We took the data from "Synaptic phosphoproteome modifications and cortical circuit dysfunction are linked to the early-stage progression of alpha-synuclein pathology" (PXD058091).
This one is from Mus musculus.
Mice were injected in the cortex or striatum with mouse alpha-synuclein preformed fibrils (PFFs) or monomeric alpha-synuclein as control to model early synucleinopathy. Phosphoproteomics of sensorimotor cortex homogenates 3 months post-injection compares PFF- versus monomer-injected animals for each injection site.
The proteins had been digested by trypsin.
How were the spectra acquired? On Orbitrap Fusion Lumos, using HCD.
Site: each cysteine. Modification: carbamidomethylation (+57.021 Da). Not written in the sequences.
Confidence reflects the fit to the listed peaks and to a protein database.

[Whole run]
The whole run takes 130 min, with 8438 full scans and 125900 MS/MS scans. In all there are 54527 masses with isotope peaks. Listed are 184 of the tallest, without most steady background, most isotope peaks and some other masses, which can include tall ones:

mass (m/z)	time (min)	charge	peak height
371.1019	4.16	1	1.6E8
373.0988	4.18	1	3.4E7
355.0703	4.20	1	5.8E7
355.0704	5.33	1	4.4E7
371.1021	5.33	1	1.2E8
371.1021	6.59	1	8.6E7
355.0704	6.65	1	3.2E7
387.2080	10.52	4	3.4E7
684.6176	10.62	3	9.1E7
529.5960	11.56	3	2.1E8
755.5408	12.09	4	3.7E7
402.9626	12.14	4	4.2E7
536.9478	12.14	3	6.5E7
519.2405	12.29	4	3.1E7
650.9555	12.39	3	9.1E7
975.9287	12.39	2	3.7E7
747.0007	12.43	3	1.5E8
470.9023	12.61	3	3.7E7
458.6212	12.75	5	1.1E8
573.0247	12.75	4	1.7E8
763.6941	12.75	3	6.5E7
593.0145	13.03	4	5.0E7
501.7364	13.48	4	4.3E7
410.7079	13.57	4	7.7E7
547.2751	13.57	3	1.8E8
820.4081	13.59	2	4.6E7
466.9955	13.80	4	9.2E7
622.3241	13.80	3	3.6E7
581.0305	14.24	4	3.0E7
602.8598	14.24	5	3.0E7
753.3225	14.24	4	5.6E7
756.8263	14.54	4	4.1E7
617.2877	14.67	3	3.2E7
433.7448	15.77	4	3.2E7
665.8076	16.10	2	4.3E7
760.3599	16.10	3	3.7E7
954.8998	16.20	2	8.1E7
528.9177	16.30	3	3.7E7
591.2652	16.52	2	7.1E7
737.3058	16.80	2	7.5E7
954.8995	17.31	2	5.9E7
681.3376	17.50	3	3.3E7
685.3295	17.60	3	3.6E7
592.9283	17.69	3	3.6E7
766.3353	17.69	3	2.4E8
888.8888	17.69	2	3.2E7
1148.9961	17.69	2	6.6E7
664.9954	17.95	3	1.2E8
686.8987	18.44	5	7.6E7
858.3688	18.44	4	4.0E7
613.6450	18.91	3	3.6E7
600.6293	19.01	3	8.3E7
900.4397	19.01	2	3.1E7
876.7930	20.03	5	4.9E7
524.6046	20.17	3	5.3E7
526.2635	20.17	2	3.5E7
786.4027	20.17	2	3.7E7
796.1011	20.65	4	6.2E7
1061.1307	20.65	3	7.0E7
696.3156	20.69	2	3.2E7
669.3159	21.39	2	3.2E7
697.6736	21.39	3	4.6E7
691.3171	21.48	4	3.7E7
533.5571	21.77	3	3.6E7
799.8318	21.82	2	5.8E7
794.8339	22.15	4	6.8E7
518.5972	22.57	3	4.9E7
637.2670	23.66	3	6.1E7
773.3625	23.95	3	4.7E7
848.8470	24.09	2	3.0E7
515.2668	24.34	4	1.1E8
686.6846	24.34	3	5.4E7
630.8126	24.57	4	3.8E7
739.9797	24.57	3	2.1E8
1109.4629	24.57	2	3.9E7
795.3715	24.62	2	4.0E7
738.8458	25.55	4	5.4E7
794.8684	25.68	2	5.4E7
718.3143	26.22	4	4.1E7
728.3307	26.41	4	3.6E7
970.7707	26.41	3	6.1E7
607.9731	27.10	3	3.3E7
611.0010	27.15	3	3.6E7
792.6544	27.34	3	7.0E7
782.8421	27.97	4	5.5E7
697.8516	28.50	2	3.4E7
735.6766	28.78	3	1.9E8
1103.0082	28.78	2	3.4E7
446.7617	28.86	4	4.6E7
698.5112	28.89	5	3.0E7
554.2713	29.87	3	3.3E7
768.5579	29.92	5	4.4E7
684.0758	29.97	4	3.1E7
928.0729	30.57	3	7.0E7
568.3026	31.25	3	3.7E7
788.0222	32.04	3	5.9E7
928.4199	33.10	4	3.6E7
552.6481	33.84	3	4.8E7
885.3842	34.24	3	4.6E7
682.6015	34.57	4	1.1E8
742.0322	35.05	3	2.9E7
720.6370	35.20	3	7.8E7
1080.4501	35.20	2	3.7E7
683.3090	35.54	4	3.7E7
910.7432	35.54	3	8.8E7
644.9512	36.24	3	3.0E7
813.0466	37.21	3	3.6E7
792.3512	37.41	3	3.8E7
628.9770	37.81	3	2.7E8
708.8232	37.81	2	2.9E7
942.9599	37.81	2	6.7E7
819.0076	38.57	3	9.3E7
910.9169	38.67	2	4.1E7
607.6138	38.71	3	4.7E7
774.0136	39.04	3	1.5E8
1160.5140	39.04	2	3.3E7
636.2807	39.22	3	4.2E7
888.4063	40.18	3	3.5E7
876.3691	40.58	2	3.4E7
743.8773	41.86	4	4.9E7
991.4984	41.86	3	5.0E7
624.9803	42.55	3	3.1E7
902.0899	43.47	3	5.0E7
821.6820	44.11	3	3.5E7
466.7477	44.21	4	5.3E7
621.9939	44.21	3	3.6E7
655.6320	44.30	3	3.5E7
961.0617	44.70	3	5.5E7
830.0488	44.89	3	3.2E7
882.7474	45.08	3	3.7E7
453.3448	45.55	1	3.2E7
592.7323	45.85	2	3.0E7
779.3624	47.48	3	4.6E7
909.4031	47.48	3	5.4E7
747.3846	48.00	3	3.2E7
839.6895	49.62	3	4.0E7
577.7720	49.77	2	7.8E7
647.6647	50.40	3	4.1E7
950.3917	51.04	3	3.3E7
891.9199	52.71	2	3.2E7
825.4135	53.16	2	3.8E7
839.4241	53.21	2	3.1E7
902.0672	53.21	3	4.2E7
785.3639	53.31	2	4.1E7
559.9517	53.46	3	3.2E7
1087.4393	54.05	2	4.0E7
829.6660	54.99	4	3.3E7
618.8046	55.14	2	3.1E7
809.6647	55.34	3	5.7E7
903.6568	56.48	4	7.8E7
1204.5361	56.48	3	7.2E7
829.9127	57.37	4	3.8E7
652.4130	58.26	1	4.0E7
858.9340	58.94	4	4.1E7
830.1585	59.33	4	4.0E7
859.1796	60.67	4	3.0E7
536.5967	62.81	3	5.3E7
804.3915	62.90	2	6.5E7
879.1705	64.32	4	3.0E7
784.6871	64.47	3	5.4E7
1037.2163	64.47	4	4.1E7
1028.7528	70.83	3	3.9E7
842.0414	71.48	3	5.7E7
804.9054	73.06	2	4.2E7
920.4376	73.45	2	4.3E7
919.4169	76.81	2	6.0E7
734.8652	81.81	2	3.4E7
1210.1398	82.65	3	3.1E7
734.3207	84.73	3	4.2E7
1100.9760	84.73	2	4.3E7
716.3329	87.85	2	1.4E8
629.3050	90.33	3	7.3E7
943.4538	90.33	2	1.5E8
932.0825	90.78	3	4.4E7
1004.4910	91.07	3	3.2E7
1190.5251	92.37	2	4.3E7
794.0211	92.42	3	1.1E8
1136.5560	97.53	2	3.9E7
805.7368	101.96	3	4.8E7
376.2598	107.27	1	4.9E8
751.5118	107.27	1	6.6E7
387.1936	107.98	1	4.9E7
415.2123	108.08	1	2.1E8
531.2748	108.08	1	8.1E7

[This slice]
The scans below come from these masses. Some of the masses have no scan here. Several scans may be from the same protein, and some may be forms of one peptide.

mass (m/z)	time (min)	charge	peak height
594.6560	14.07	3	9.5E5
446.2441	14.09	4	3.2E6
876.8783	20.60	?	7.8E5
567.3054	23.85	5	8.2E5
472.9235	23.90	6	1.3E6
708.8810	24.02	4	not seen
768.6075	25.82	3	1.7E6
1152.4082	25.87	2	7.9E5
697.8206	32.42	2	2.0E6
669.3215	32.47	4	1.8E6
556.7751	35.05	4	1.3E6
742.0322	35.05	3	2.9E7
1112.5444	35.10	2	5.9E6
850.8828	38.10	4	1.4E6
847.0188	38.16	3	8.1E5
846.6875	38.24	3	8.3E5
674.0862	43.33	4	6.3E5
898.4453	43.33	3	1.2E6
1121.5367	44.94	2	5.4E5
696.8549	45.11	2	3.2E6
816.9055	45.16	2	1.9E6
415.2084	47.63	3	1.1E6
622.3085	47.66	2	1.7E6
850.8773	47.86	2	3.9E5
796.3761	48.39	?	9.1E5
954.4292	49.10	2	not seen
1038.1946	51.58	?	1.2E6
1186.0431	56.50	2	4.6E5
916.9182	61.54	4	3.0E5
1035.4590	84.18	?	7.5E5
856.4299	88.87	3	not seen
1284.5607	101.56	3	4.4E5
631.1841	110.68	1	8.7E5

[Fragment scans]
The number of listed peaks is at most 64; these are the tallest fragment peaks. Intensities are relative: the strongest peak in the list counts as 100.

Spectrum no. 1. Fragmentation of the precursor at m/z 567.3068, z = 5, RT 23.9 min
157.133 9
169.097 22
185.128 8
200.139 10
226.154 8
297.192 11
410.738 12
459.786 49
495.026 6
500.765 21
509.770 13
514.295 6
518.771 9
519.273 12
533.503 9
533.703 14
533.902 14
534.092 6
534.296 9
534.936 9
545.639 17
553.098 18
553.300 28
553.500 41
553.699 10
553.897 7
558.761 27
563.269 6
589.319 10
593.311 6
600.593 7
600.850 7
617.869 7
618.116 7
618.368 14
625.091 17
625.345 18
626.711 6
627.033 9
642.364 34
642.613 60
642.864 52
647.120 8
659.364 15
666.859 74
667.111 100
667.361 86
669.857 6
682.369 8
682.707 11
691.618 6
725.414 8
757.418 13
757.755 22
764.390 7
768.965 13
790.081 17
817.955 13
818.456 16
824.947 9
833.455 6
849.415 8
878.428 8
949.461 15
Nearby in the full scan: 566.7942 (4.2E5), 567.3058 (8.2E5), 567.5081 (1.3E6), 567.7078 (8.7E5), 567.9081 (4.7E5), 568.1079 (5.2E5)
Possible peptides:
1. APPAKPKS(+79.97)PLMPAKPRS(+79.97)PPRPAKPR: fairly confident, 90%
From: Myelin-associated oligodendrocyte basic protein (Mobp, Q9D2P8)
Matched peaks: 459.786 -> y(8)²⁺, 669.857 -> y(11)²⁺, 817.955 -> y(14)²⁺, 545.639 -> y(14)³⁺, 589.319 -> y(15)³⁺, 659.364 -> y(17)³⁺, 790.081 -> y(20)³⁺, 553.098 -> y(24)⁵⁺, 169.097 -> b(2), 768.965 -> y(14)-H3PO4²⁺, 949.461 -> b(17)-NH3²⁺, 553.300 -> y(24)⁵⁺ iso1, 553.500 -> y(24)⁵⁺ iso2, 553.699 -> y(24)⁵⁺ iso3, 818.456 -> y(14)²⁺ iso1

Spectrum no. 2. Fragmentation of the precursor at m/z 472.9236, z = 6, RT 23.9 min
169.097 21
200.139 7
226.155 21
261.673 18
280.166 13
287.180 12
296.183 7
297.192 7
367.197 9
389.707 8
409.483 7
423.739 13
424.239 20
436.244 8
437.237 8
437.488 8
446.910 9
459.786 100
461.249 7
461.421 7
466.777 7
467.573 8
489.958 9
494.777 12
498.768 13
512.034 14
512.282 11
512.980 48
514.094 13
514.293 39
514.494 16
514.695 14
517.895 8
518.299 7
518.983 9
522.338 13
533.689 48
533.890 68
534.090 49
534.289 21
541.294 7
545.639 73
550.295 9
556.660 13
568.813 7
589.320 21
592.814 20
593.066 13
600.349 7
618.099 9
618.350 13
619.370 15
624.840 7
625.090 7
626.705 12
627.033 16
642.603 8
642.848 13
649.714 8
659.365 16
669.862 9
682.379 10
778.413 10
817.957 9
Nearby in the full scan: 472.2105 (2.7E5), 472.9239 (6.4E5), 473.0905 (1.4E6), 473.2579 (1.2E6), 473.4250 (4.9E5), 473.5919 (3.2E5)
Same neutral mass as scan 1, in a different charge state and at about the same time. The peaks in common include that scan's b(2), y(8)²⁺, y(11)²⁺, y(14)²⁺, y(14)³⁺, y(15)³⁺ and y(17)³⁺.
Possible peptides:
1. APPAKPKS(+79.97)PLMPAKPRS(+79.97)PPRPAKPR: fairly confident, 90%
From: Myelin-associated oligodendrocyte basic protein (Mobp, Q9D2P8)
Matched peaks: 459.786 -> y(8)²⁺, 669.862 -> y(11)²⁺, 446.910 -> y(11)³⁺, 817.957 -> y(14)²⁺, 545.639 -> y(14)³⁺, 589.320 -> y(15)³⁺, 659.365 -> y(17)³⁺, 169.097 -> b(2), 534.289 -> b(10)²⁺, 297.192 -> int. PAK, 522.338 -> int. PAKPK

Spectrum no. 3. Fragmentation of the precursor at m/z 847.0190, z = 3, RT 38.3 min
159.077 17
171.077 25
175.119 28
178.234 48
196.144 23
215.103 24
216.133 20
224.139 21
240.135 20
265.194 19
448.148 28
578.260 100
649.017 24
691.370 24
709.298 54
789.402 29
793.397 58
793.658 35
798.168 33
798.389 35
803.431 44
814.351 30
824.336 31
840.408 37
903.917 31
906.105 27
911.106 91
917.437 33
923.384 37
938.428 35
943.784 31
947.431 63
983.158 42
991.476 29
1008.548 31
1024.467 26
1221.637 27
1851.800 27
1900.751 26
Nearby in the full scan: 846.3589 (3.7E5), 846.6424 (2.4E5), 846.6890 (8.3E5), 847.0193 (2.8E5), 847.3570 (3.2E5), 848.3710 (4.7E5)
Possible peptides:
1. VDCTASGAENSGS(+79.97)LGKVDMPCSSK at M+2: doubtful, 20%
2. VDCTAS(+79.97)GAENSGSLGKVDMPCSSK at M+2: doubtful, 15%
3. VDCTASGAENS(+79.97)GSLGKVDMPCSSK at M+2: doubtful, 10%
4. VDCT(+79.97)ASGAENSGSLGKVDMPCSSK at M+2: doubtful, 10%
5. something else: tentative, 45%
Too few site-determining ions to place the modification firmly.
From: G protein-regulated inducer of neurite outgrowth 1 (Gprin1, Q3UNH4), if the peptide is right
Matched peaks (top candidate): 578.260 -> y(5), 709.298 -> y(6), 824.336 -> y(7), 923.384 -> y(8), 215.103 -> b(2), 216.133 -> y(2)-H2O

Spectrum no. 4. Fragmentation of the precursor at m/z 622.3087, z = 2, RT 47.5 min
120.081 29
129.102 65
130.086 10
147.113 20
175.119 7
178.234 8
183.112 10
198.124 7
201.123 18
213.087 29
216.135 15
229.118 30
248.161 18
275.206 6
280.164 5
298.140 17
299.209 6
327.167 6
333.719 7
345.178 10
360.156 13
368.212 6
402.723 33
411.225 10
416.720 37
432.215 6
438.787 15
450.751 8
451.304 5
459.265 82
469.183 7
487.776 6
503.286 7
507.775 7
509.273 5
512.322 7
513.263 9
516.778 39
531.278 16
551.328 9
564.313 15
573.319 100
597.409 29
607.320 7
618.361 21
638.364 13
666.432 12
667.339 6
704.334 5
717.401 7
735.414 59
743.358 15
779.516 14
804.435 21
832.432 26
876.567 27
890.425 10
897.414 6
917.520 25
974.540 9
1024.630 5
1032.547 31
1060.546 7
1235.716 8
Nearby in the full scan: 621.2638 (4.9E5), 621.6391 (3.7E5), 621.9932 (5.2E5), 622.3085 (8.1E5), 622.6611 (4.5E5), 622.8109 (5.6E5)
Possible peptides:
1. IDIS(+79.97)PSTFRK: confident, 99%
From: Thyroid hormone receptor-associated protein 3 (Thrap3, Q569Z6)
Matched peaks: 147.113 -> y(1), 551.328 -> y(4), 638.364 -> y(5), 735.414 -> y(6), 368.212 -> y(6)²⁺, 229.118 -> b(2), 129.102 -> y(1)-H2O, 130.086 -> y(1)-NH3, 717.401 -> y(6)-H2O, 804.435 -> y(7)-H3PO4, 402.723 -> y(7)-H3PO4²⁺, 917.520 -> y(8)-H3PO4, 459.265 -> y(8)-H3PO4²⁺, 1032.547 -> y(9)-H3PO4, 516.778 -> y(9)-H3PO4²⁺, 411.225 -> b(4)-H3PO4, 201.123 -> a(2), 573.319 -> prec-H3PO4²⁺, 120.081 -> immonium F

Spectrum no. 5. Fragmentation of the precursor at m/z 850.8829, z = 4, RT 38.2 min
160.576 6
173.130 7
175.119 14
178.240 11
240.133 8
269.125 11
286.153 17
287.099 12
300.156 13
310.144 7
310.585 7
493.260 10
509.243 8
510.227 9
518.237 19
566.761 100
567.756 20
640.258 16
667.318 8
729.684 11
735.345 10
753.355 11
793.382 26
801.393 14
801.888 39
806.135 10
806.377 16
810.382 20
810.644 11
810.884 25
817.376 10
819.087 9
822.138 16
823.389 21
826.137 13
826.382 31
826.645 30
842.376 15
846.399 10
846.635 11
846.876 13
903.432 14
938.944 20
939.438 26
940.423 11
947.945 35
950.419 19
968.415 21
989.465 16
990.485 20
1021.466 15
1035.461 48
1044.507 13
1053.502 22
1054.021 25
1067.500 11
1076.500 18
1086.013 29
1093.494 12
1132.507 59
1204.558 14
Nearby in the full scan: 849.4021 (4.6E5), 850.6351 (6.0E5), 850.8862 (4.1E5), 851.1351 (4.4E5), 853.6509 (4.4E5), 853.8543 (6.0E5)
Possible peptides:
1. ERPGS(+79.97)TGEGDLVSLRENDM(+15.99)KPPDNTDSASTK at M+1: tentative, 50%
2. ERPGST(+79.97)GEGDLVSLRENDM(+15.99)KPPDNTDSASTK at M+1: doubtful, 25%
3. ERPGSTGEGDLVS(+79.97)LRENDM(+15.99)KPPDNTDSASTK at M+1: doubtful, 10%
Too few site-determining ions to place the modification firmly.
From: G protein-regulated inducer of neurite outgrowth 1 (Gprin1, Q3UNH4)
Matched peaks (top candidate): 493.260 -> y(5), 823.389 -> y(8), 1035.461 -> y(10), 518.237 -> y(10)²⁺, 1132.507 -> y(11), 566.761 -> y(11)²⁺, 286.153 -> b(2), 939.438 -> b(17)²⁺, 269.125 -> b(2)-NH3, 509.243 -> b(5)-H3PO4, 667.318 -> b(7)-H3PO4, 968.415 -> b(10)-H3PO4, 947.945 -> b(18)-H3PO4²⁺, 1021.466 -> b(19)-H3PO4²⁺, 826.137 -> prec-H3PO4⁴⁺, 640.258 -> int. PPDNTD, 826.382 -> prec-H3PO4⁴⁺ iso1

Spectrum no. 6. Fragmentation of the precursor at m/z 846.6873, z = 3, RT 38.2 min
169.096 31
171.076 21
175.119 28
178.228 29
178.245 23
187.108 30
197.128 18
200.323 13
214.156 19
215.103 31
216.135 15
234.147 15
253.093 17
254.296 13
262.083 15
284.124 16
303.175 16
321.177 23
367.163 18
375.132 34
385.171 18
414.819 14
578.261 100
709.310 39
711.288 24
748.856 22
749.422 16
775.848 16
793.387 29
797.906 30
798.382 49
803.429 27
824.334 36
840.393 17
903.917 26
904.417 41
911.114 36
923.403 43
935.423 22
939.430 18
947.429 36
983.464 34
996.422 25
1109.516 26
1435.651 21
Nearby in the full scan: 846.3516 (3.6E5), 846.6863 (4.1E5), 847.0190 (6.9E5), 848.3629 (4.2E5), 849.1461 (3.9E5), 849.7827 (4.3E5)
Possible peptides:
1. VDCTASGAENSGS(+79.97)LGKVDMPCSSK at M+1: tentative, 40%
2. VDCTAS(+79.97)GAENSGSLGKVDMPCSSK at M+1: doubtful, 25%
3. VDCTASGAENS(+79.97)GSLGKVDMPCSSK at M+1: doubtful, 20%
4. VDCT(+79.97)ASGAENSGSLGKVDMPCSSK at M+1: doubtful, 5%
Too few site-determining ions to place the modification firmly.
From: G protein-regulated inducer of neurite outgrowth 1 (Gprin1, Q3UNH4)
Matched peaks (top candidate): 234.147 -> y(2), 321.177 -> y(3), 578.261 -> y(5), 709.310 -> y(6), 824.334 -> y(7), 923.403 -> y(8), 215.103 -> b(2), 375.132 -> b(3), 216.135 -> y(2)-H2O, 187.108 -> a(2)

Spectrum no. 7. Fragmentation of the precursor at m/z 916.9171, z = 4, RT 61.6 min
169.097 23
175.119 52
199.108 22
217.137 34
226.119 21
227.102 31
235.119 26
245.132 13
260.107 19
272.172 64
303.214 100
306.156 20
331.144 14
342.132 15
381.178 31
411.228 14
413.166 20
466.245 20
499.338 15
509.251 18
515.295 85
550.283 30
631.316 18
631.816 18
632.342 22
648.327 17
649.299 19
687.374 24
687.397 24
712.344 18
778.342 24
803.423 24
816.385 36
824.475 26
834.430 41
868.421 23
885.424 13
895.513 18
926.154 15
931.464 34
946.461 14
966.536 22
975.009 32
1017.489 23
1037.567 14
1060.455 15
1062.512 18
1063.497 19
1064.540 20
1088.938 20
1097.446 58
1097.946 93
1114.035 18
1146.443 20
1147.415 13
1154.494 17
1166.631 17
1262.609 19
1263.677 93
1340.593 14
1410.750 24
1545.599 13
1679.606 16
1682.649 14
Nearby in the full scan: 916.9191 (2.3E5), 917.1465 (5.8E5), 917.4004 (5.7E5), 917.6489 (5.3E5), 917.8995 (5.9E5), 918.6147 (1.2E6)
Possible peptides:
1. MLPHAPGVQM(+15.99)QAIPEDAIPEESGDEDEEDPDKR at M+3: tentative, 55%
2. something else: tentative, 45%
From: Histone deacetylase 1 (Hdac1, O09106), if the peptide is right
Matched peaks: 175.119 -> y(1), 303.214 -> y(2), 515.295 -> y(4), 245.132 -> b(2), 550.283 -> b(5), 803.423 -> b(8), 466.245 -> b(9)²⁺, 1062.512 -> b(20)-H2O²⁺, 217.137 -> a(2), 226.119 -> int. APG, 306.156 -> int. PHA, 342.132 -> int. PED, 413.166 -> int. PEDA

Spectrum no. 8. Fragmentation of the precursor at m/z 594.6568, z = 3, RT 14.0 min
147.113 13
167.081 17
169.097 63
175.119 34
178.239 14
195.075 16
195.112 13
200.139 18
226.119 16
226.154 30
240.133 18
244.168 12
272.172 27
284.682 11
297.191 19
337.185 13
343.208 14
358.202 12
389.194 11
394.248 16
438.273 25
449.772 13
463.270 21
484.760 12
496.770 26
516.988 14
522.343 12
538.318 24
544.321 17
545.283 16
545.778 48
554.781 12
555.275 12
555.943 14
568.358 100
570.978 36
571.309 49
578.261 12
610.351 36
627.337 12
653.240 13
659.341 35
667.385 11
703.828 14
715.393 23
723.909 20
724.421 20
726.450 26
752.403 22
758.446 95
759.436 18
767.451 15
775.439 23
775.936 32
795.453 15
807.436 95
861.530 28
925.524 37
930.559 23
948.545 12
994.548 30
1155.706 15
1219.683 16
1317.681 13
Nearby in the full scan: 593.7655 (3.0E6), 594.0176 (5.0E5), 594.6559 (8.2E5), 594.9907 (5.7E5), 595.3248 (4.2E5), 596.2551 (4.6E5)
Possible peptides:
1. APPAKPKS(+79.97)PLM(+15.99)PAKPR: confident, 99%
From: Myelin-associated oligodendrocyte basic protein (Mobp, Q9D2P8)
Matched peaks: 175.119 -> y(1), 272.172 -> y(2), 568.358 -> y(5), 284.682 -> y(5)²⁺, 715.393 -> y(6), 358.202 -> y(6)²⁺, 925.524 -> y(8), 463.270 -> y(8)²⁺, 1317.681 -> y(11), 659.341 -> y(11)²⁺, 807.436 -> y(14)²⁺, 570.978 -> y(15)³⁺, 169.097 -> b(2), 337.185 -> b(4), 861.530 -> y(8)-CH4SO, 994.548 -> y(9)-H3PO4, 610.351 -> y(11)-H3PO4²⁺, 758.446 -> y(14)-H3PO4²⁺, 775.439 -> y(14)-CH4SO²⁺, 544.321 -> b(6)-H2O, 195.112 -> int. PP, 200.139 -> int. AK, 226.154 -> int. KP, 297.191 -> int. PAK, 394.248 -> int. PPAK, 522.343 -> int. PAKPK, 571.309 -> y(15)³⁺ iso1, 775.936 -> y(14)-CH4SO²⁺ iso1

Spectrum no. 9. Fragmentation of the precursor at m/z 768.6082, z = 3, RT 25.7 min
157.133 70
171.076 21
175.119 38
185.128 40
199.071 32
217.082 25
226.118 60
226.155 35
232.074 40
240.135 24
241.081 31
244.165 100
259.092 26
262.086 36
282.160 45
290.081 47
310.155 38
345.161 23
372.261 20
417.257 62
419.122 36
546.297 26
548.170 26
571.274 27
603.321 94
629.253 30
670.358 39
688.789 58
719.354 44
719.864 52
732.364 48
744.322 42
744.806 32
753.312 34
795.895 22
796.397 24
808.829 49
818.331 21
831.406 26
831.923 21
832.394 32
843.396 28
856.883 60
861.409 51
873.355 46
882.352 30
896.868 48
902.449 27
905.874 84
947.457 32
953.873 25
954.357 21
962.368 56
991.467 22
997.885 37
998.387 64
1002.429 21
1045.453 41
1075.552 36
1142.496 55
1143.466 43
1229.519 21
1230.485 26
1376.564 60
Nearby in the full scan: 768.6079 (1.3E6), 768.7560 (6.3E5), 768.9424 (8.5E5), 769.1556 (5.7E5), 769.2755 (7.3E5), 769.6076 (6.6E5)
Possible peptides:
1. IACEEEFS(+79.97)DS(+79.97)DEEGEGGRK: fairly confident, 90%
From: Histone deacetylase 1 (Hdac1, O09106)
Matched peaks: 417.257 -> y(4), 546.297 -> y(5), 603.321 -> y(6), 732.364 -> y(7), 861.409 -> y(8), 185.128 -> b(2), 345.161 -> b(3), 843.396 -> y(8)-H2O, 1045.453 -> y(10)-H3PO4, 157.133 -> a(2)

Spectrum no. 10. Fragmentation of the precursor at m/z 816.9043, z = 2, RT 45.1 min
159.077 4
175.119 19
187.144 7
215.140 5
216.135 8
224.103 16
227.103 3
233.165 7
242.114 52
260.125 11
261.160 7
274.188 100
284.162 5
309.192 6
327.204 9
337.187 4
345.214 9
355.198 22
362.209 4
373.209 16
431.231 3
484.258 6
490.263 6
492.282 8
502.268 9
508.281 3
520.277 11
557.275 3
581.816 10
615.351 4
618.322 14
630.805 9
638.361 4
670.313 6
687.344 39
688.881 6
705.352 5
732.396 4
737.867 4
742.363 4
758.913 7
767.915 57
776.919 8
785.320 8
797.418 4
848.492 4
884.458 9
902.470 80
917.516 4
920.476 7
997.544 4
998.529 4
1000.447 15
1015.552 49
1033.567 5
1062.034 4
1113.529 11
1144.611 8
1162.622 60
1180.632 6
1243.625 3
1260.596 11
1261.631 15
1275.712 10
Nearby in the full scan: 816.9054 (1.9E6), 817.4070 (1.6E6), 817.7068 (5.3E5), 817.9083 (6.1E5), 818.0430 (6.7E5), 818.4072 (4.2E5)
Possible peptides:
1. ASTIFLSKS(+79.97)QTDVR: leaning, 75%
2. ASTIFLS(+79.97)KSQTDVR: doubtful, 25%
Too few site-determining ions to place the modification firmly.
From: Cyclin-Y (Ccny, Q8BGU5) (or a close relative)
Matched peaks (top candidate): 175.119 -> y(1), 274.188 -> y(2), 490.263 -> y(4), 618.322 -> y(5), 785.320 -> y(6), 1000.447 -> y(8), 1113.529 -> y(9), 557.275 -> y(9)²⁺, 1260.596 -> y(10), 630.805 -> y(10)²⁺, 687.344 -> y(11)²⁺, 737.867 -> y(12)²⁺, 159.077 -> b(2), 260.125 -> b(3), 373.209 -> b(4), 520.277 -> b(5), 848.492 -> b(8), 902.470 -> y(8)-H3PO4, 1015.552 -> y(9)-H3PO4, 508.281 -> y(9)-H3PO4²⁺, 1162.622 -> y(10)-H3PO4, 581.816 -> y(10)-H3PO4²⁺, 1275.712 -> y(11)-H3PO4, 638.361 -> y(11)-H3PO4²⁺, 688.881 -> y(12)-H3PO4²⁺, 732.396 -> y(13)-H3PO4²⁺, 242.114 -> b(3)-H2O, 355.198 -> b(4)-H2O, 502.268 -> b(5)-H2O, 615.351 -> b(6)-H2O, 917.516 -> b(9)-H3PO4, 345.214 -> a(4), 492.282 -> a(5), 767.915 -> prec-H3PO4²⁺, 187.144 -> int. TI-CO, 215.140 -> int. TI, 216.135 -> int. SK, 233.165 -> int. IF-CO, 261.160 -> int. IF, 362.209 -> int. TIF

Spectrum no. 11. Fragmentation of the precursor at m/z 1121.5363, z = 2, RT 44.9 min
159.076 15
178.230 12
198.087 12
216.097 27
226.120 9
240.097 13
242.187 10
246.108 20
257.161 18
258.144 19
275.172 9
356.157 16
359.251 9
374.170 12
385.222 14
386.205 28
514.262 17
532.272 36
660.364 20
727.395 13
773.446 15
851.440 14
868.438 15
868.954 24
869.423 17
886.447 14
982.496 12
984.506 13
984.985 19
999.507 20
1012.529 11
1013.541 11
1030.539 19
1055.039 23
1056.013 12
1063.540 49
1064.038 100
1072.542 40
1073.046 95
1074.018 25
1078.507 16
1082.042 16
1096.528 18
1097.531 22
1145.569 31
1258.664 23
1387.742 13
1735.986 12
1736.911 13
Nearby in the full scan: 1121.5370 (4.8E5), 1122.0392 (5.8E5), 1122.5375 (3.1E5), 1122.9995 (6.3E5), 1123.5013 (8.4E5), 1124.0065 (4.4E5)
Possible peptides:
1. SASQS(+79.97)SLDKLDQELKEQQK: tentative, 60%
2. SASQSS(+79.97)LDKLDQELKEQQK: doubtful, 35%
Too few site-determining ions to place the modification firmly.
From: C-Jun-amino-terminal kinase-interacting protein 4 (Spag9, Q58A65)
Matched peaks (top candidate): 275.172 -> y(2), 532.272 -> y(4), 660.364 -> y(5), 773.446 -> y(6), 1030.539 -> y(8), 1145.569 -> y(9), 1258.664 -> y(10), 851.440 -> y(14)²⁺, 159.076 -> b(2), 246.108 -> b(3), 374.170 -> b(4), 257.161 -> y(2)-H2O, 258.144 -> y(2)-NH3, 386.205 -> y(3)-NH3, 514.262 -> y(4)-H2O, 1012.529 -> y(8)-H2O, 1013.541 -> y(8)-NH3, 356.157 -> b(4)-H2O, 999.507 -> b(10)-H3PO4, 1072.542 -> prec-H3PO4²⁺, 1073.046 -> prec-H3PO4²⁺ iso1

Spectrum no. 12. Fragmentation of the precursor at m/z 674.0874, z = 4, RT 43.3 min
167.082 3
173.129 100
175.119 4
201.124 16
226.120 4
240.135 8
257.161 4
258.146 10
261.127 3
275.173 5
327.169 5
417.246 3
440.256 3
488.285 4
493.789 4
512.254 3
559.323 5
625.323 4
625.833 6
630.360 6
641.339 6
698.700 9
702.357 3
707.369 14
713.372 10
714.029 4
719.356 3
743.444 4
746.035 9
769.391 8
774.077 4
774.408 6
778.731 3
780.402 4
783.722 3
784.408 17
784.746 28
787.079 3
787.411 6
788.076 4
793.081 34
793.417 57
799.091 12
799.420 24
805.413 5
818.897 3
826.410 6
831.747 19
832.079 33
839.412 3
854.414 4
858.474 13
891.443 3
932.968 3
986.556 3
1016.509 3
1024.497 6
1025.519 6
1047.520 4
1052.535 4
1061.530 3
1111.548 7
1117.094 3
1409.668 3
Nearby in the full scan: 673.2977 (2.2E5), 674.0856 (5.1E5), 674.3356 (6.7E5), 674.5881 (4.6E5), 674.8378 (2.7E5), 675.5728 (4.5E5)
Possible peptides:
1. SIGS(+79.97)LPEREPSASTSQKDLAAAAAQK: leaning, 70%
2. S(+79.97)IGSLPEREPSASTSQKDLAAAAAQK: doubtful, 10%
3. SIGSLPEREPSAS(+79.97)TSQKDLAAAAAQK: doubtful, 5%
4. SIGSLPEREPS(+79.97)ASTSQKDLAAAAAQK: doubtful, 5%
Too few site-determining ions to place the modification firmly.
From: G protein-regulated inducer of neurite outgrowth 1 (Gprin1, Q3UNH4)
Matched peaks (top candidate): 275.173 -> y(2), 417.246 -> y(4), 488.285 -> y(5), 559.323 -> y(6), 630.360 -> y(7), 743.444 -> y(8), 858.474 -> y(9), 986.556 -> y(10), 493.789 -> y(10)²⁺, 774.408 -> y(16)²⁺, 831.747 -> y(24)³⁺, 201.124 -> b(2), 258.146 -> b(3), 257.161 -> y(2)-H2O, 240.135 -> b(3)-H2O, 327.169 -> b(4)-H3PO4, 440.256 -> b(5)-H3PO4, 173.129 -> a(2), 832.079 -> y(24)³⁺ iso1

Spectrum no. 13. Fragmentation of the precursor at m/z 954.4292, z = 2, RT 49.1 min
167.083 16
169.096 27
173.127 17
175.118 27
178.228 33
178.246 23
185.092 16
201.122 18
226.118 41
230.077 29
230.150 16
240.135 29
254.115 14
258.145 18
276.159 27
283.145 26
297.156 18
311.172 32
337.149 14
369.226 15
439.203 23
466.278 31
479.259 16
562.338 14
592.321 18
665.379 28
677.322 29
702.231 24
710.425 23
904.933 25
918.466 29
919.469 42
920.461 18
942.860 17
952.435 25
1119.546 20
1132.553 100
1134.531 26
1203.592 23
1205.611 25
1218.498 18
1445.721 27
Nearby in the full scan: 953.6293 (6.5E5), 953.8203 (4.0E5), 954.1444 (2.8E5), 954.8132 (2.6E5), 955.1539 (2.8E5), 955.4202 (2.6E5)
Possible peptides:
1. DNFTKAPS(+79.97)WDAGAPPPR at M+1: fairly confident, 90%
From: G protein-regulated inducer of neurite outgrowth 1 (Gprin1, Q3UNH4)
Matched peaks: 175.118 -> y(1), 369.226 -> y(3), 466.278 -> y(4), 665.379 -> y(7), 230.077 -> b(2), 677.322 -> b(6), 1132.553 -> y(11)-H3PO4, 1203.592 -> y(12)-H3PO4, 904.933 -> prec-H3PO4²⁺, 226.118 -> int. GAP, 297.156 -> int. AGAP

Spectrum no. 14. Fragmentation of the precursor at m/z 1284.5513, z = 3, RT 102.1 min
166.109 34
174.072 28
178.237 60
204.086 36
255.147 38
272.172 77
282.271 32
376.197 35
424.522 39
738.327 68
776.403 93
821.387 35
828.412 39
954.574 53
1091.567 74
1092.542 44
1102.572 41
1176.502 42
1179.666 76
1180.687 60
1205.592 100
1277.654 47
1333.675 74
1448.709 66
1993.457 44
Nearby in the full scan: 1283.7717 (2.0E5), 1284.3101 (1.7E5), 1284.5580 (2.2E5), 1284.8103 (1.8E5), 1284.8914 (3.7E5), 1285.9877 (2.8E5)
Possible peptides:
1. EDAGT(+79.97)QAGAQACVSVAVSPMS(+79.97)PQDGAGGPAFSFQAAPR at M+1: doubtful, 20%
2. EDAGT(+79.97)QAGAQACVSVAVS(+79.97)PMSPQDGAGGPAFSFQAAPR at M+1: doubtful, 20%
3. EDAGTQAGAQACVSVAVS(+79.97)PMS(+79.97)PQDGAGGPAFSFQAAPR at M+1: doubtful, 5%
4. something else: tentative, 55%
Too few site-determining ions to place the modification firmly.
From: G protein-regulated inducer of neurite outgrowth 1 (Gprin1, Q3UNH4), if the peptide is right
Matched peaks (top candidate): 272.172 -> y(2), 776.403 -> y(7), 1091.567 -> y(10), 1205.592 -> y(12), 1333.675 -> y(14), 1448.709 -> y(15), 255.147 -> y(2)-NH3, 828.412 -> y(17)-H2O²⁺

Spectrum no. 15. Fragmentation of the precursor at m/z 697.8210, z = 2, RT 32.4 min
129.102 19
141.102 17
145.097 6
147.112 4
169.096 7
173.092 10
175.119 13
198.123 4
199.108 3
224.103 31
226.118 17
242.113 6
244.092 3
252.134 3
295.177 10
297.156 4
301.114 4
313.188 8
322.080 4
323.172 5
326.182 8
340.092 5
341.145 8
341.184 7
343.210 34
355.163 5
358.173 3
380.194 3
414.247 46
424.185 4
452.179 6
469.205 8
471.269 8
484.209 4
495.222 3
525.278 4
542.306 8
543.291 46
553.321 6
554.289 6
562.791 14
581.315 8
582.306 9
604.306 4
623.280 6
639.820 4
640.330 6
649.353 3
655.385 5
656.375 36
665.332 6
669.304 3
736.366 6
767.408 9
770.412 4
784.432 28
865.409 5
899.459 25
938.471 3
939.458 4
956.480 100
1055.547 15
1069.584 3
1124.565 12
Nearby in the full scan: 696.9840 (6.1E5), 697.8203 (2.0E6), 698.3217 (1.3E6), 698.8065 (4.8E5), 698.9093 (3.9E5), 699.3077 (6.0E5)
Possible peptides:
1. ATS(+79.97)VGDQLEAPAR: confident, 99%
From: Phosphatidylinositol 3,4,5-trisphosphate 3-phosphatase and dual-specificity protein phosphatase PTEN (Pten, Q3UUN5)
Matched peaks: 175.119 -> y(1), 343.210 -> y(3), 414.247 -> y(4), 543.291 -> y(5), 656.375 -> y(6), 784.432 -> y(7), 899.459 -> y(8), 956.480 -> y(9), 1055.547 -> y(10), 173.092 -> b(2), 340.092 -> b(3), 326.182 -> y(3)-NH3, 525.278 -> y(5)-H2O, 767.408 -> y(7)-NH3, 938.471 -> y(9)-H2O, 939.458 -> y(9)-NH3, 1124.565 -> y(11)-H3PO4, 562.791 -> y(11)-H3PO4²⁺, 242.113 -> b(3)-H3PO4, 322.080 -> b(3)-H2O, 341.184 -> b(4)-H3PO4, 145.097 -> a(2), 141.102 -> int. AP-CO, 169.096 -> int. AP, 244.092 -> int. DQ, 301.114 -> int. GDQ

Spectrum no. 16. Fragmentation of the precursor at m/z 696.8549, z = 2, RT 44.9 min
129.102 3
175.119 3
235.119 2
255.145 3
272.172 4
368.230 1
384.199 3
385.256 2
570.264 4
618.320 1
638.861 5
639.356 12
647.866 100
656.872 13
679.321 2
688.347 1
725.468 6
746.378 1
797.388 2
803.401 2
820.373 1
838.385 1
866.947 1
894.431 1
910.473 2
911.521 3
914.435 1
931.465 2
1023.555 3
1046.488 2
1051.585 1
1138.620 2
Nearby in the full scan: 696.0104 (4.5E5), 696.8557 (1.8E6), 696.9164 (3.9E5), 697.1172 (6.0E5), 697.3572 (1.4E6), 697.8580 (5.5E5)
Possible peptides:
1. RSAS(+79.97)ADNLILPR: leaning, 80%
2. RS(+79.97)ASADNLILPR: doubtful, 15%
Too few site-determining ions to place the modification firmly.
From: Cyclin-Y (Ccny, Q8BGU5)
Matched peaks (top candidate): 175.119 -> y(1), 272.172 -> y(2), 385.256 -> y(3), 725.468 -> y(6), 255.145 -> y(2)-NH3, 368.230 -> y(3)-NH3, 1051.585 -> y(10)-H3PO4, 1138.620 -> y(11)-H3PO4, 384.199 -> b(4)-H3PO4, 570.264 -> b(6)-H3PO4, 797.388 -> b(8)-H3PO4, 910.473 -> b(9)-H3PO4, 1023.555 -> b(10)-H3PO4, 647.866 -> prec-H3PO4²⁺, 688.347 -> prec-NH3²⁺

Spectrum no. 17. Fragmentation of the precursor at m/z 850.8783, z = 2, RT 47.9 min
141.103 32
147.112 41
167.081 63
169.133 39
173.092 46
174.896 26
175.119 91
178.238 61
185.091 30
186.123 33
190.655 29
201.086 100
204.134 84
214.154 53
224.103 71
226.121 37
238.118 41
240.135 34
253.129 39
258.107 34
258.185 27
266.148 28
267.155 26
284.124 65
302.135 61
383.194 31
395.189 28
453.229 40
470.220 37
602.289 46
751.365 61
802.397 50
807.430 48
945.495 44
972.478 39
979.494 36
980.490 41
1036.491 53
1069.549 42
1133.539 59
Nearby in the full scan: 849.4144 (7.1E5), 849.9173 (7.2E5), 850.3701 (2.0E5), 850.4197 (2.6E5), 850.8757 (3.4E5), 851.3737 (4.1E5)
Possible peptides:
1. AETVS(+79.97)PGEVDAM(+15.99)TLGK: confident, 98%
From: G protein-regulated inducer of neurite outgrowth 1 (Gprin1, Q3UNH4)
Matched peaks: 147.112 -> y(1), 204.134 -> y(2), 751.365 -> y(7), 1036.491 -> y(10), 1133.539 -> y(11), 201.086 -> b(2), 302.135 -> b(3), 186.123 -> y(2)-H2O, 1069.549 -> y(11)-CH4SO, 284.124 -> b(3)-H2O, 383.194 -> b(4)-H2O, 470.220 -> b(5)-H3PO4, 173.092 -> a(2)

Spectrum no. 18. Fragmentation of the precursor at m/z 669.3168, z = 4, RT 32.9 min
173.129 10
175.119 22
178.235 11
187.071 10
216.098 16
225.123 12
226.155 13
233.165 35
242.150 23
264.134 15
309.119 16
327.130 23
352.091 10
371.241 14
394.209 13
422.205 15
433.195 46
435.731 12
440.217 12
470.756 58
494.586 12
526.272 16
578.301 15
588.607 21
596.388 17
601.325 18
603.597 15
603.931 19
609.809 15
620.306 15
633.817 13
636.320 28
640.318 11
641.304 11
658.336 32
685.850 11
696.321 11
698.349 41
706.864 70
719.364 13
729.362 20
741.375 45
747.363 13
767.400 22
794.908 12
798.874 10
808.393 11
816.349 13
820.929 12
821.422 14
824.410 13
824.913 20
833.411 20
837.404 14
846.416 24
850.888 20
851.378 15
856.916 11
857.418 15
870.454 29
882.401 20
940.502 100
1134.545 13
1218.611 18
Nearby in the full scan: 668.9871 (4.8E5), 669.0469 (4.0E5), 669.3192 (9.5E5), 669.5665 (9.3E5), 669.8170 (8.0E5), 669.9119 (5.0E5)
Possible peptides:
1. EGASLLSHS(+79.97)PGTSSQSQPCSPKPVR: tentative, 45%
2. EGAS(+79.97)LLSHSPGTSSQSQPCSPKPVR: doubtful, 30%
3. EGASLLS(+79.97)HSPGTSSQSQPCSPKPVR: doubtful, 10%
Too few site-determining ions to place the modification firmly.
From: mRNA (2'-O-methyladenosine-N(6)-)-methyltransferase (Pcif1, P59114)
Matched peaks (top candidate): 175.119 -> y(1), 371.241 -> y(3), 596.388 -> y(5), 940.502 -> y(8), 470.756 -> y(8)²⁺, 578.301 -> y(10)²⁺, 685.850 -> y(12)²⁺, 729.362 -> y(13)²⁺, 808.393 -> y(15)²⁺, 856.916 -> y(16)²⁺, 187.071 -> b(2), 658.336 -> b(7), 526.272 -> y(9)-NH3²⁺, 633.817 -> y(11)-NH3²⁺, 327.130 -> b(4)-H2O, 440.217 -> b(5)-H2O, 216.098 -> int. GAS, 857.418 -> y(16)²⁺ iso1

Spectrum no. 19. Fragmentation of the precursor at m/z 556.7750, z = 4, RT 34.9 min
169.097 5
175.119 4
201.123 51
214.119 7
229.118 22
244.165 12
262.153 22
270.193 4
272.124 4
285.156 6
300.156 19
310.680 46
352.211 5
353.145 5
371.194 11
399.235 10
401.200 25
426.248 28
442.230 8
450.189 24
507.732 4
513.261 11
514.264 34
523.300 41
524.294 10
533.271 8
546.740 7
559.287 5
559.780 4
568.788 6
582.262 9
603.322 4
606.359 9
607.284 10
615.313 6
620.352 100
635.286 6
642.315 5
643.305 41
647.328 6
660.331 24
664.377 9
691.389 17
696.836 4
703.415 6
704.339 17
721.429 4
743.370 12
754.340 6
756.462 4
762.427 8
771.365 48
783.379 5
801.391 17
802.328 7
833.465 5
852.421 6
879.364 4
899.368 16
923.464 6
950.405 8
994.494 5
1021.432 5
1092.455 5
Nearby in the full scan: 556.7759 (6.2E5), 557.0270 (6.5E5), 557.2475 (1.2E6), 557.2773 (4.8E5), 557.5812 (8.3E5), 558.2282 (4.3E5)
Possible peptides:
1. DLAAAAAQKS(+79.97)PSAEAAAPPPGPR: fairly confident, 85%
2. DLAAAAAQKSPS(+79.97)AEAAAPPPGPR: doubtful, 15%
Too few site-determining ions to place the modification firmly.
From: G protein-regulated inducer of neurite outgrowth 1 (Gprin1, Q3UNH4)
Matched peaks (top candidate): 175.119 -> y(1), 426.248 -> y(4), 523.300 -> y(5), 262.153 -> y(5)²⁺, 620.352 -> y(6), 310.680 -> y(6)²⁺, 691.389 -> y(7), 762.427 -> y(8), 833.465 -> y(9), 642.315 -> y(20)³⁺, 229.118 -> b(2), 300.156 -> b(3), 371.194 -> b(4), 442.230 -> b(5), 603.322 -> y(6)-NH3, 647.328 -> b(14)-H3PO4²⁺, 201.123 -> a(2), 169.097 -> int. AP, 214.119 -> int. AAA, 272.124 -> int. AEA, 285.156 -> int. AAAA, 399.235 -> int. AAQK

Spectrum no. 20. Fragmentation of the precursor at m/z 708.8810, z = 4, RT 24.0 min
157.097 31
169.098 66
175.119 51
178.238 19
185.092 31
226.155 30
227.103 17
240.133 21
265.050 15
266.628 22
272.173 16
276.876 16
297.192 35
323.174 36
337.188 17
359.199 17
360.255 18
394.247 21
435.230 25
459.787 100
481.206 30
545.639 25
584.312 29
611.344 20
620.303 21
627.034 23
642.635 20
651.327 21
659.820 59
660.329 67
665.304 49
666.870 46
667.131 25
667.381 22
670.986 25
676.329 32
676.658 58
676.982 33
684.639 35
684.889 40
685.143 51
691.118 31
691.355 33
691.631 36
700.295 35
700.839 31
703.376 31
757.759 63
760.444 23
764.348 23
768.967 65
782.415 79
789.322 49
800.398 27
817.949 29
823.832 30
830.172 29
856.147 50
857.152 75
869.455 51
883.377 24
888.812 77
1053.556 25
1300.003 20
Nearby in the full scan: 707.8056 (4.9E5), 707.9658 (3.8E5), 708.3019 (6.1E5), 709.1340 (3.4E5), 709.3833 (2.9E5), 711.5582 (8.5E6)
The same neutral mass as scan 1, at another charge and at about the same time. The peaks in common include that scan's b(2), y(8)²⁺, y(14)²⁺ and y(14)³⁺.
Possible peptides:
1. APPAKPKS(+79.97)PLMPAKPRS(+79.97)PPRPAKPR: fairly confident, 90%
From: Myelin-associated oligodendrocyte basic protein (Mobp, Q9D2P8)
Matched peaks: 175.119 -> y(1), 272.173 -> y(2), 459.787 -> y(8)²⁺, 817.949 -> y(14)²⁺, 545.639 -> y(14)³⁺, 888.812 -> y(23)³⁺, 691.118 -> y(24)⁴⁺, 169.098 -> b(2), 337.188 -> b(4), 768.967 -> y(14)-H3PO4²⁺

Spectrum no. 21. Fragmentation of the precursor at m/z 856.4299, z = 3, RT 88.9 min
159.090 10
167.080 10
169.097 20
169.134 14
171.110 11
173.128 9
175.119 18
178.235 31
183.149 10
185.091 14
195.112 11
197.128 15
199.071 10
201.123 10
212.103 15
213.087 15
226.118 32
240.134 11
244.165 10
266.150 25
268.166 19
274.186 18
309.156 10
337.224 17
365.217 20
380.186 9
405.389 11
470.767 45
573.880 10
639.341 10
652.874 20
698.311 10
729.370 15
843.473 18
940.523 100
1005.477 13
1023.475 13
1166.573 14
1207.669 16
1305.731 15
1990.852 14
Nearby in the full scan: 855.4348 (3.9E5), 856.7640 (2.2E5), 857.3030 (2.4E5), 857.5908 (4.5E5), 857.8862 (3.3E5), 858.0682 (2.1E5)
Possible peptides:
1. S(+79.97)VATGPMTPQAAAPPAVPPVFPEVR: leaning, 80%
2. SVATGPMT(+79.97)PQAAAPPAVPPVFPEVR: doubtful, 10%
3. something else: doubtful, 10%
Too few site-determining ions to place the modification firmly.
From: G protein-regulated inducer of neurite outgrowth 1 (Gprin1, Q3UNH4)
Matched peaks (top candidate): 175.119 -> y(1), 274.186 -> y(2), 843.473 -> y(7), 940.523 -> y(8), 470.767 -> y(8)²⁺, 1207.669 -> y(11), 652.874 -> y(12)²⁺, 169.097 -> b(2)-H3PO4, 240.134 -> b(3)-H3PO4, 266.150 -> int. APP, 268.166 -> int. PAV, 365.217 -> int. PPAV

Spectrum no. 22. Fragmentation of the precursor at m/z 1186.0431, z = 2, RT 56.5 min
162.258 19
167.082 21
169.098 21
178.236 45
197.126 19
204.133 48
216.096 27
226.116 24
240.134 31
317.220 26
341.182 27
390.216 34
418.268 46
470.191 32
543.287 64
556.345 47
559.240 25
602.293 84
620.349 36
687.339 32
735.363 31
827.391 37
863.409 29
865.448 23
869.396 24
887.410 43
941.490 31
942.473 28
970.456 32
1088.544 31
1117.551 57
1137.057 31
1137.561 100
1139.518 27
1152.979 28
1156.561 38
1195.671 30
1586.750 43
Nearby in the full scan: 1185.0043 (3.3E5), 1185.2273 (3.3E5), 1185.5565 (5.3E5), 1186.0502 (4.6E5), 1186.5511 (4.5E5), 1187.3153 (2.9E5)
Possible peptides:
1. AGSASQGKAETVS(+79.97)PGEVDAMTLGK: leaning, 70%
2. AGSASQGKAET(+79.97)VSPGEVDAMTLGK: doubtful, 20%
Too few site-determining ions to place the modification firmly.
From: G protein-regulated inducer of neurite outgrowth 1 (Gprin1, Q3UNH4)
Matched peaks (top candidate): 204.133 -> y(2), 317.220 -> y(3), 418.268 -> y(4), 620.349 -> y(6), 735.363 -> y(7), 1117.551 -> y(11), 216.096 -> b(3), 559.240 -> b(7), 687.339 -> b(8), 887.410 -> b(10), 1586.750 -> y(16)-H3PO4, 869.396 -> b(10)-H2O, 970.456 -> b(11)-H2O, 1156.561 -> b(13)-H3PO4, 827.391 -> b(18)-H3PO4²⁺, 1137.057 -> prec-H3PO4²⁺

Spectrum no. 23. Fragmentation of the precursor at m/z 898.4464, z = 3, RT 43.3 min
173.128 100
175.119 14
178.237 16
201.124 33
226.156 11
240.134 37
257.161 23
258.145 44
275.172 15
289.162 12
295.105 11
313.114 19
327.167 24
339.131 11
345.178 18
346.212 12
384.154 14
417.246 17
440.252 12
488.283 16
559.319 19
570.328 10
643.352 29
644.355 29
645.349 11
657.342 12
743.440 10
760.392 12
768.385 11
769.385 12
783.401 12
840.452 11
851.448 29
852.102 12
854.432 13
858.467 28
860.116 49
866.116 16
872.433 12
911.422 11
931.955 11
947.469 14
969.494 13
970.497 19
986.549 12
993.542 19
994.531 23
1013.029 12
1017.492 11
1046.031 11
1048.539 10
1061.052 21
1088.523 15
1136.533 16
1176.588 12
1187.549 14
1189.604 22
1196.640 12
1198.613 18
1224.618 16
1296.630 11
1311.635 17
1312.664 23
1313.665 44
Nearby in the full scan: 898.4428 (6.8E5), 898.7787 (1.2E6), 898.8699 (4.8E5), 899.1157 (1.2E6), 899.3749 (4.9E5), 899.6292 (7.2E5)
Possible peptides:
1. SIGSLPEREPSASTS(+79.97)QKDLAAAAAQK: tentative, 55%
2. SIGSLPEREPSAST(+79.97)SQKDLAAAAAQK: doubtful, 25%
3. SIGSLPEREPSAS(+79.97)TSQKDLAAAAAQK: doubtful, 20%
Too few site-determining ions to place the modification firmly.
From: G protein-regulated inducer of neurite outgrowth 1 (Gprin1, Q3UNH4)
Matched peaks (top candidate): 275.172 -> y(2), 346.212 -> y(3), 417.246 -> y(4), 488.283 -> y(5), 559.319 -> y(6), 743.440 -> y(8), 858.467 -> y(9), 986.549 -> y(10), 201.124 -> b(2), 258.145 -> b(3), 345.178 -> b(4), 840.452 -> b(8), 969.494 -> b(9), 1224.618 -> b(12), 1311.635 -> b(13), 257.161 -> y(2)-H2O, 240.134 -> b(3)-H2O, 327.167 -> b(4)-H2O, 440.252 -> b(5)-H2O, 1048.539 -> b(10)-H2O, 173.128 -> a(2)

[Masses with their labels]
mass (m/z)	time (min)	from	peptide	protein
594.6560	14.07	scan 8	APPAKPKS(+79.97)PLM(+15.99)PAKPR	Mobp
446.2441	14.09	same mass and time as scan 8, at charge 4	APPAKPKS(+79.97)PLM(+15.99)PAKPR	Mobp
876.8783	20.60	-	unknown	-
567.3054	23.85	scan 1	APPAKPKS(+79.97)PLMPAKPRS(+79.97)PPRPAKPR	Mobp
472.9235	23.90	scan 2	APPAKPKS(+79.97)PLMPAKPRS(+79.97)PPRPAKPR	Mobp
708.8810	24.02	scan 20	APPAKPKS(+79.97)PLMPAKPRS(+79.97)PPRPAKPR	Mobp
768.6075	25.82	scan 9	IACEEEFS(+79.97)DS(+79.97)DEEGEGGRK	Hdac1
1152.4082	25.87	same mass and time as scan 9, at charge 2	IACEEEFS(+79.97)DS(+79.97)DEEGEGGRK	Hdac1
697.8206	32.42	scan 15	ATS(+79.97)VGDQLEAPAR	Pten
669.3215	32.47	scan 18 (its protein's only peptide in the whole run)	EGASLLSHS(+79.97)PGTSSQSQPCSPKPVR (site uncertain)	Pcif1 (rests on one peptide)
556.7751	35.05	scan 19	DLAAAAAQKS(+79.97)PSAEAAAPPPGPR (site uncertain)	Gprin1
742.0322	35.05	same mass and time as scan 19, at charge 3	DLAAAAAQKS(+79.97)PSAEAAAPPPGPR (site uncertain)	Gprin1
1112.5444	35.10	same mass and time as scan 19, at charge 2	DLAAAAAQKS(+79.97)PSAEAAAPPPGPR (site uncertain)	Gprin1
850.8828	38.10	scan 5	ERPGS(+79.97)TGEGDLVSLRENDM(+15.99)KPPDNTDSASTK at M+1 (site uncertain)	Gprin1
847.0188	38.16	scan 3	VDCTASGAENSGS(+79.97)LGKVDMPCSSK at M+2 (only a guess)	Gprin1, if the peptide is right
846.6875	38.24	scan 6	VDCTASGAENSGS(+79.97)LGKVDMPCSSK at M+1 (site uncertain)	Gprin1
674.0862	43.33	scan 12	SIGS(+79.97)LPEREPSASTSQKDLAAAAAQK (site uncertain)	Gprin1
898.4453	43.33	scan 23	SIGSLPEREPSASTS(+79.97)QKDLAAAAAQK (site uncertain)	Gprin1
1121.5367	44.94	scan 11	SASQS(+79.97)SLDKLDQELKEQQK (site uncertain)	Spag9
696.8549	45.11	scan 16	RSAS(+79.97)ADNLILPR (site uncertain)	Ccny
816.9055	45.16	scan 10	ASTIFLSKS(+79.97)QTDVR (site uncertain)	Ccny (or a close relative)
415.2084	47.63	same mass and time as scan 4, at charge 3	IDIS(+79.97)PSTFRK	Thrap3
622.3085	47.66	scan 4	IDIS(+79.97)PSTFRK	Thrap3
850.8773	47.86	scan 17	AETVS(+79.97)PGEVDAM(+15.99)TLGK	Gprin1
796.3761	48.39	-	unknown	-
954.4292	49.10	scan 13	DNFTKAPS(+79.97)WDAGAPPPR at M+1	Gprin1
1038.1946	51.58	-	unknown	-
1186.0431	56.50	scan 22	AGSASQGKAETVS(+79.97)PGEVDAMTLGK (site uncertain)	Gprin1
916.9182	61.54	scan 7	MLPHAPGVQM(+15.99)QAIPEDAIPEESGDEDEEDPDKR at M+3 (uncertain)	Hdac1, if the peptide is right
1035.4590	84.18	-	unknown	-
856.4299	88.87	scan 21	S(+79.97)VATGPMTPQAAAPPAVPPVFPEVR (site uncertain)	Gprin1
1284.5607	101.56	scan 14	EDAGT(+79.97)QAGAQACVSVAVSPMS(+79.97)PQDGAGGPAFSFQAAPR at M+1 (only a guess)	Gprin1, if the peptide is right
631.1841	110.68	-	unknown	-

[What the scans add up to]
- Scans 1, 2, 8 and 20: 2 peptides of Myelin-associated oligodendrocyte basic protein (Mobp, Q9D2P8). These scans cover residues 91-115 of its 170 residues.
- Scans 5, 6, 12, 13, 17, 19, 21, 22 and 23: 8 peptides of G protein-regulated inducer of neurite outgrowth 1 (Gprin1, Q3UNH4). These scans cover residues 154-177, 215-245, 483-506, 665-704, 707-723 and 788-812 of its 932 residues. Scans 3 and 14 may belong here too.
- Scans 10 and 16: 2 peptides of Cyclin-Y (Ccny, Q8BGU5). These scans cover residues 65-78 and 323-334 of its 341 residues. 1 of the peptides could also come from a close relative.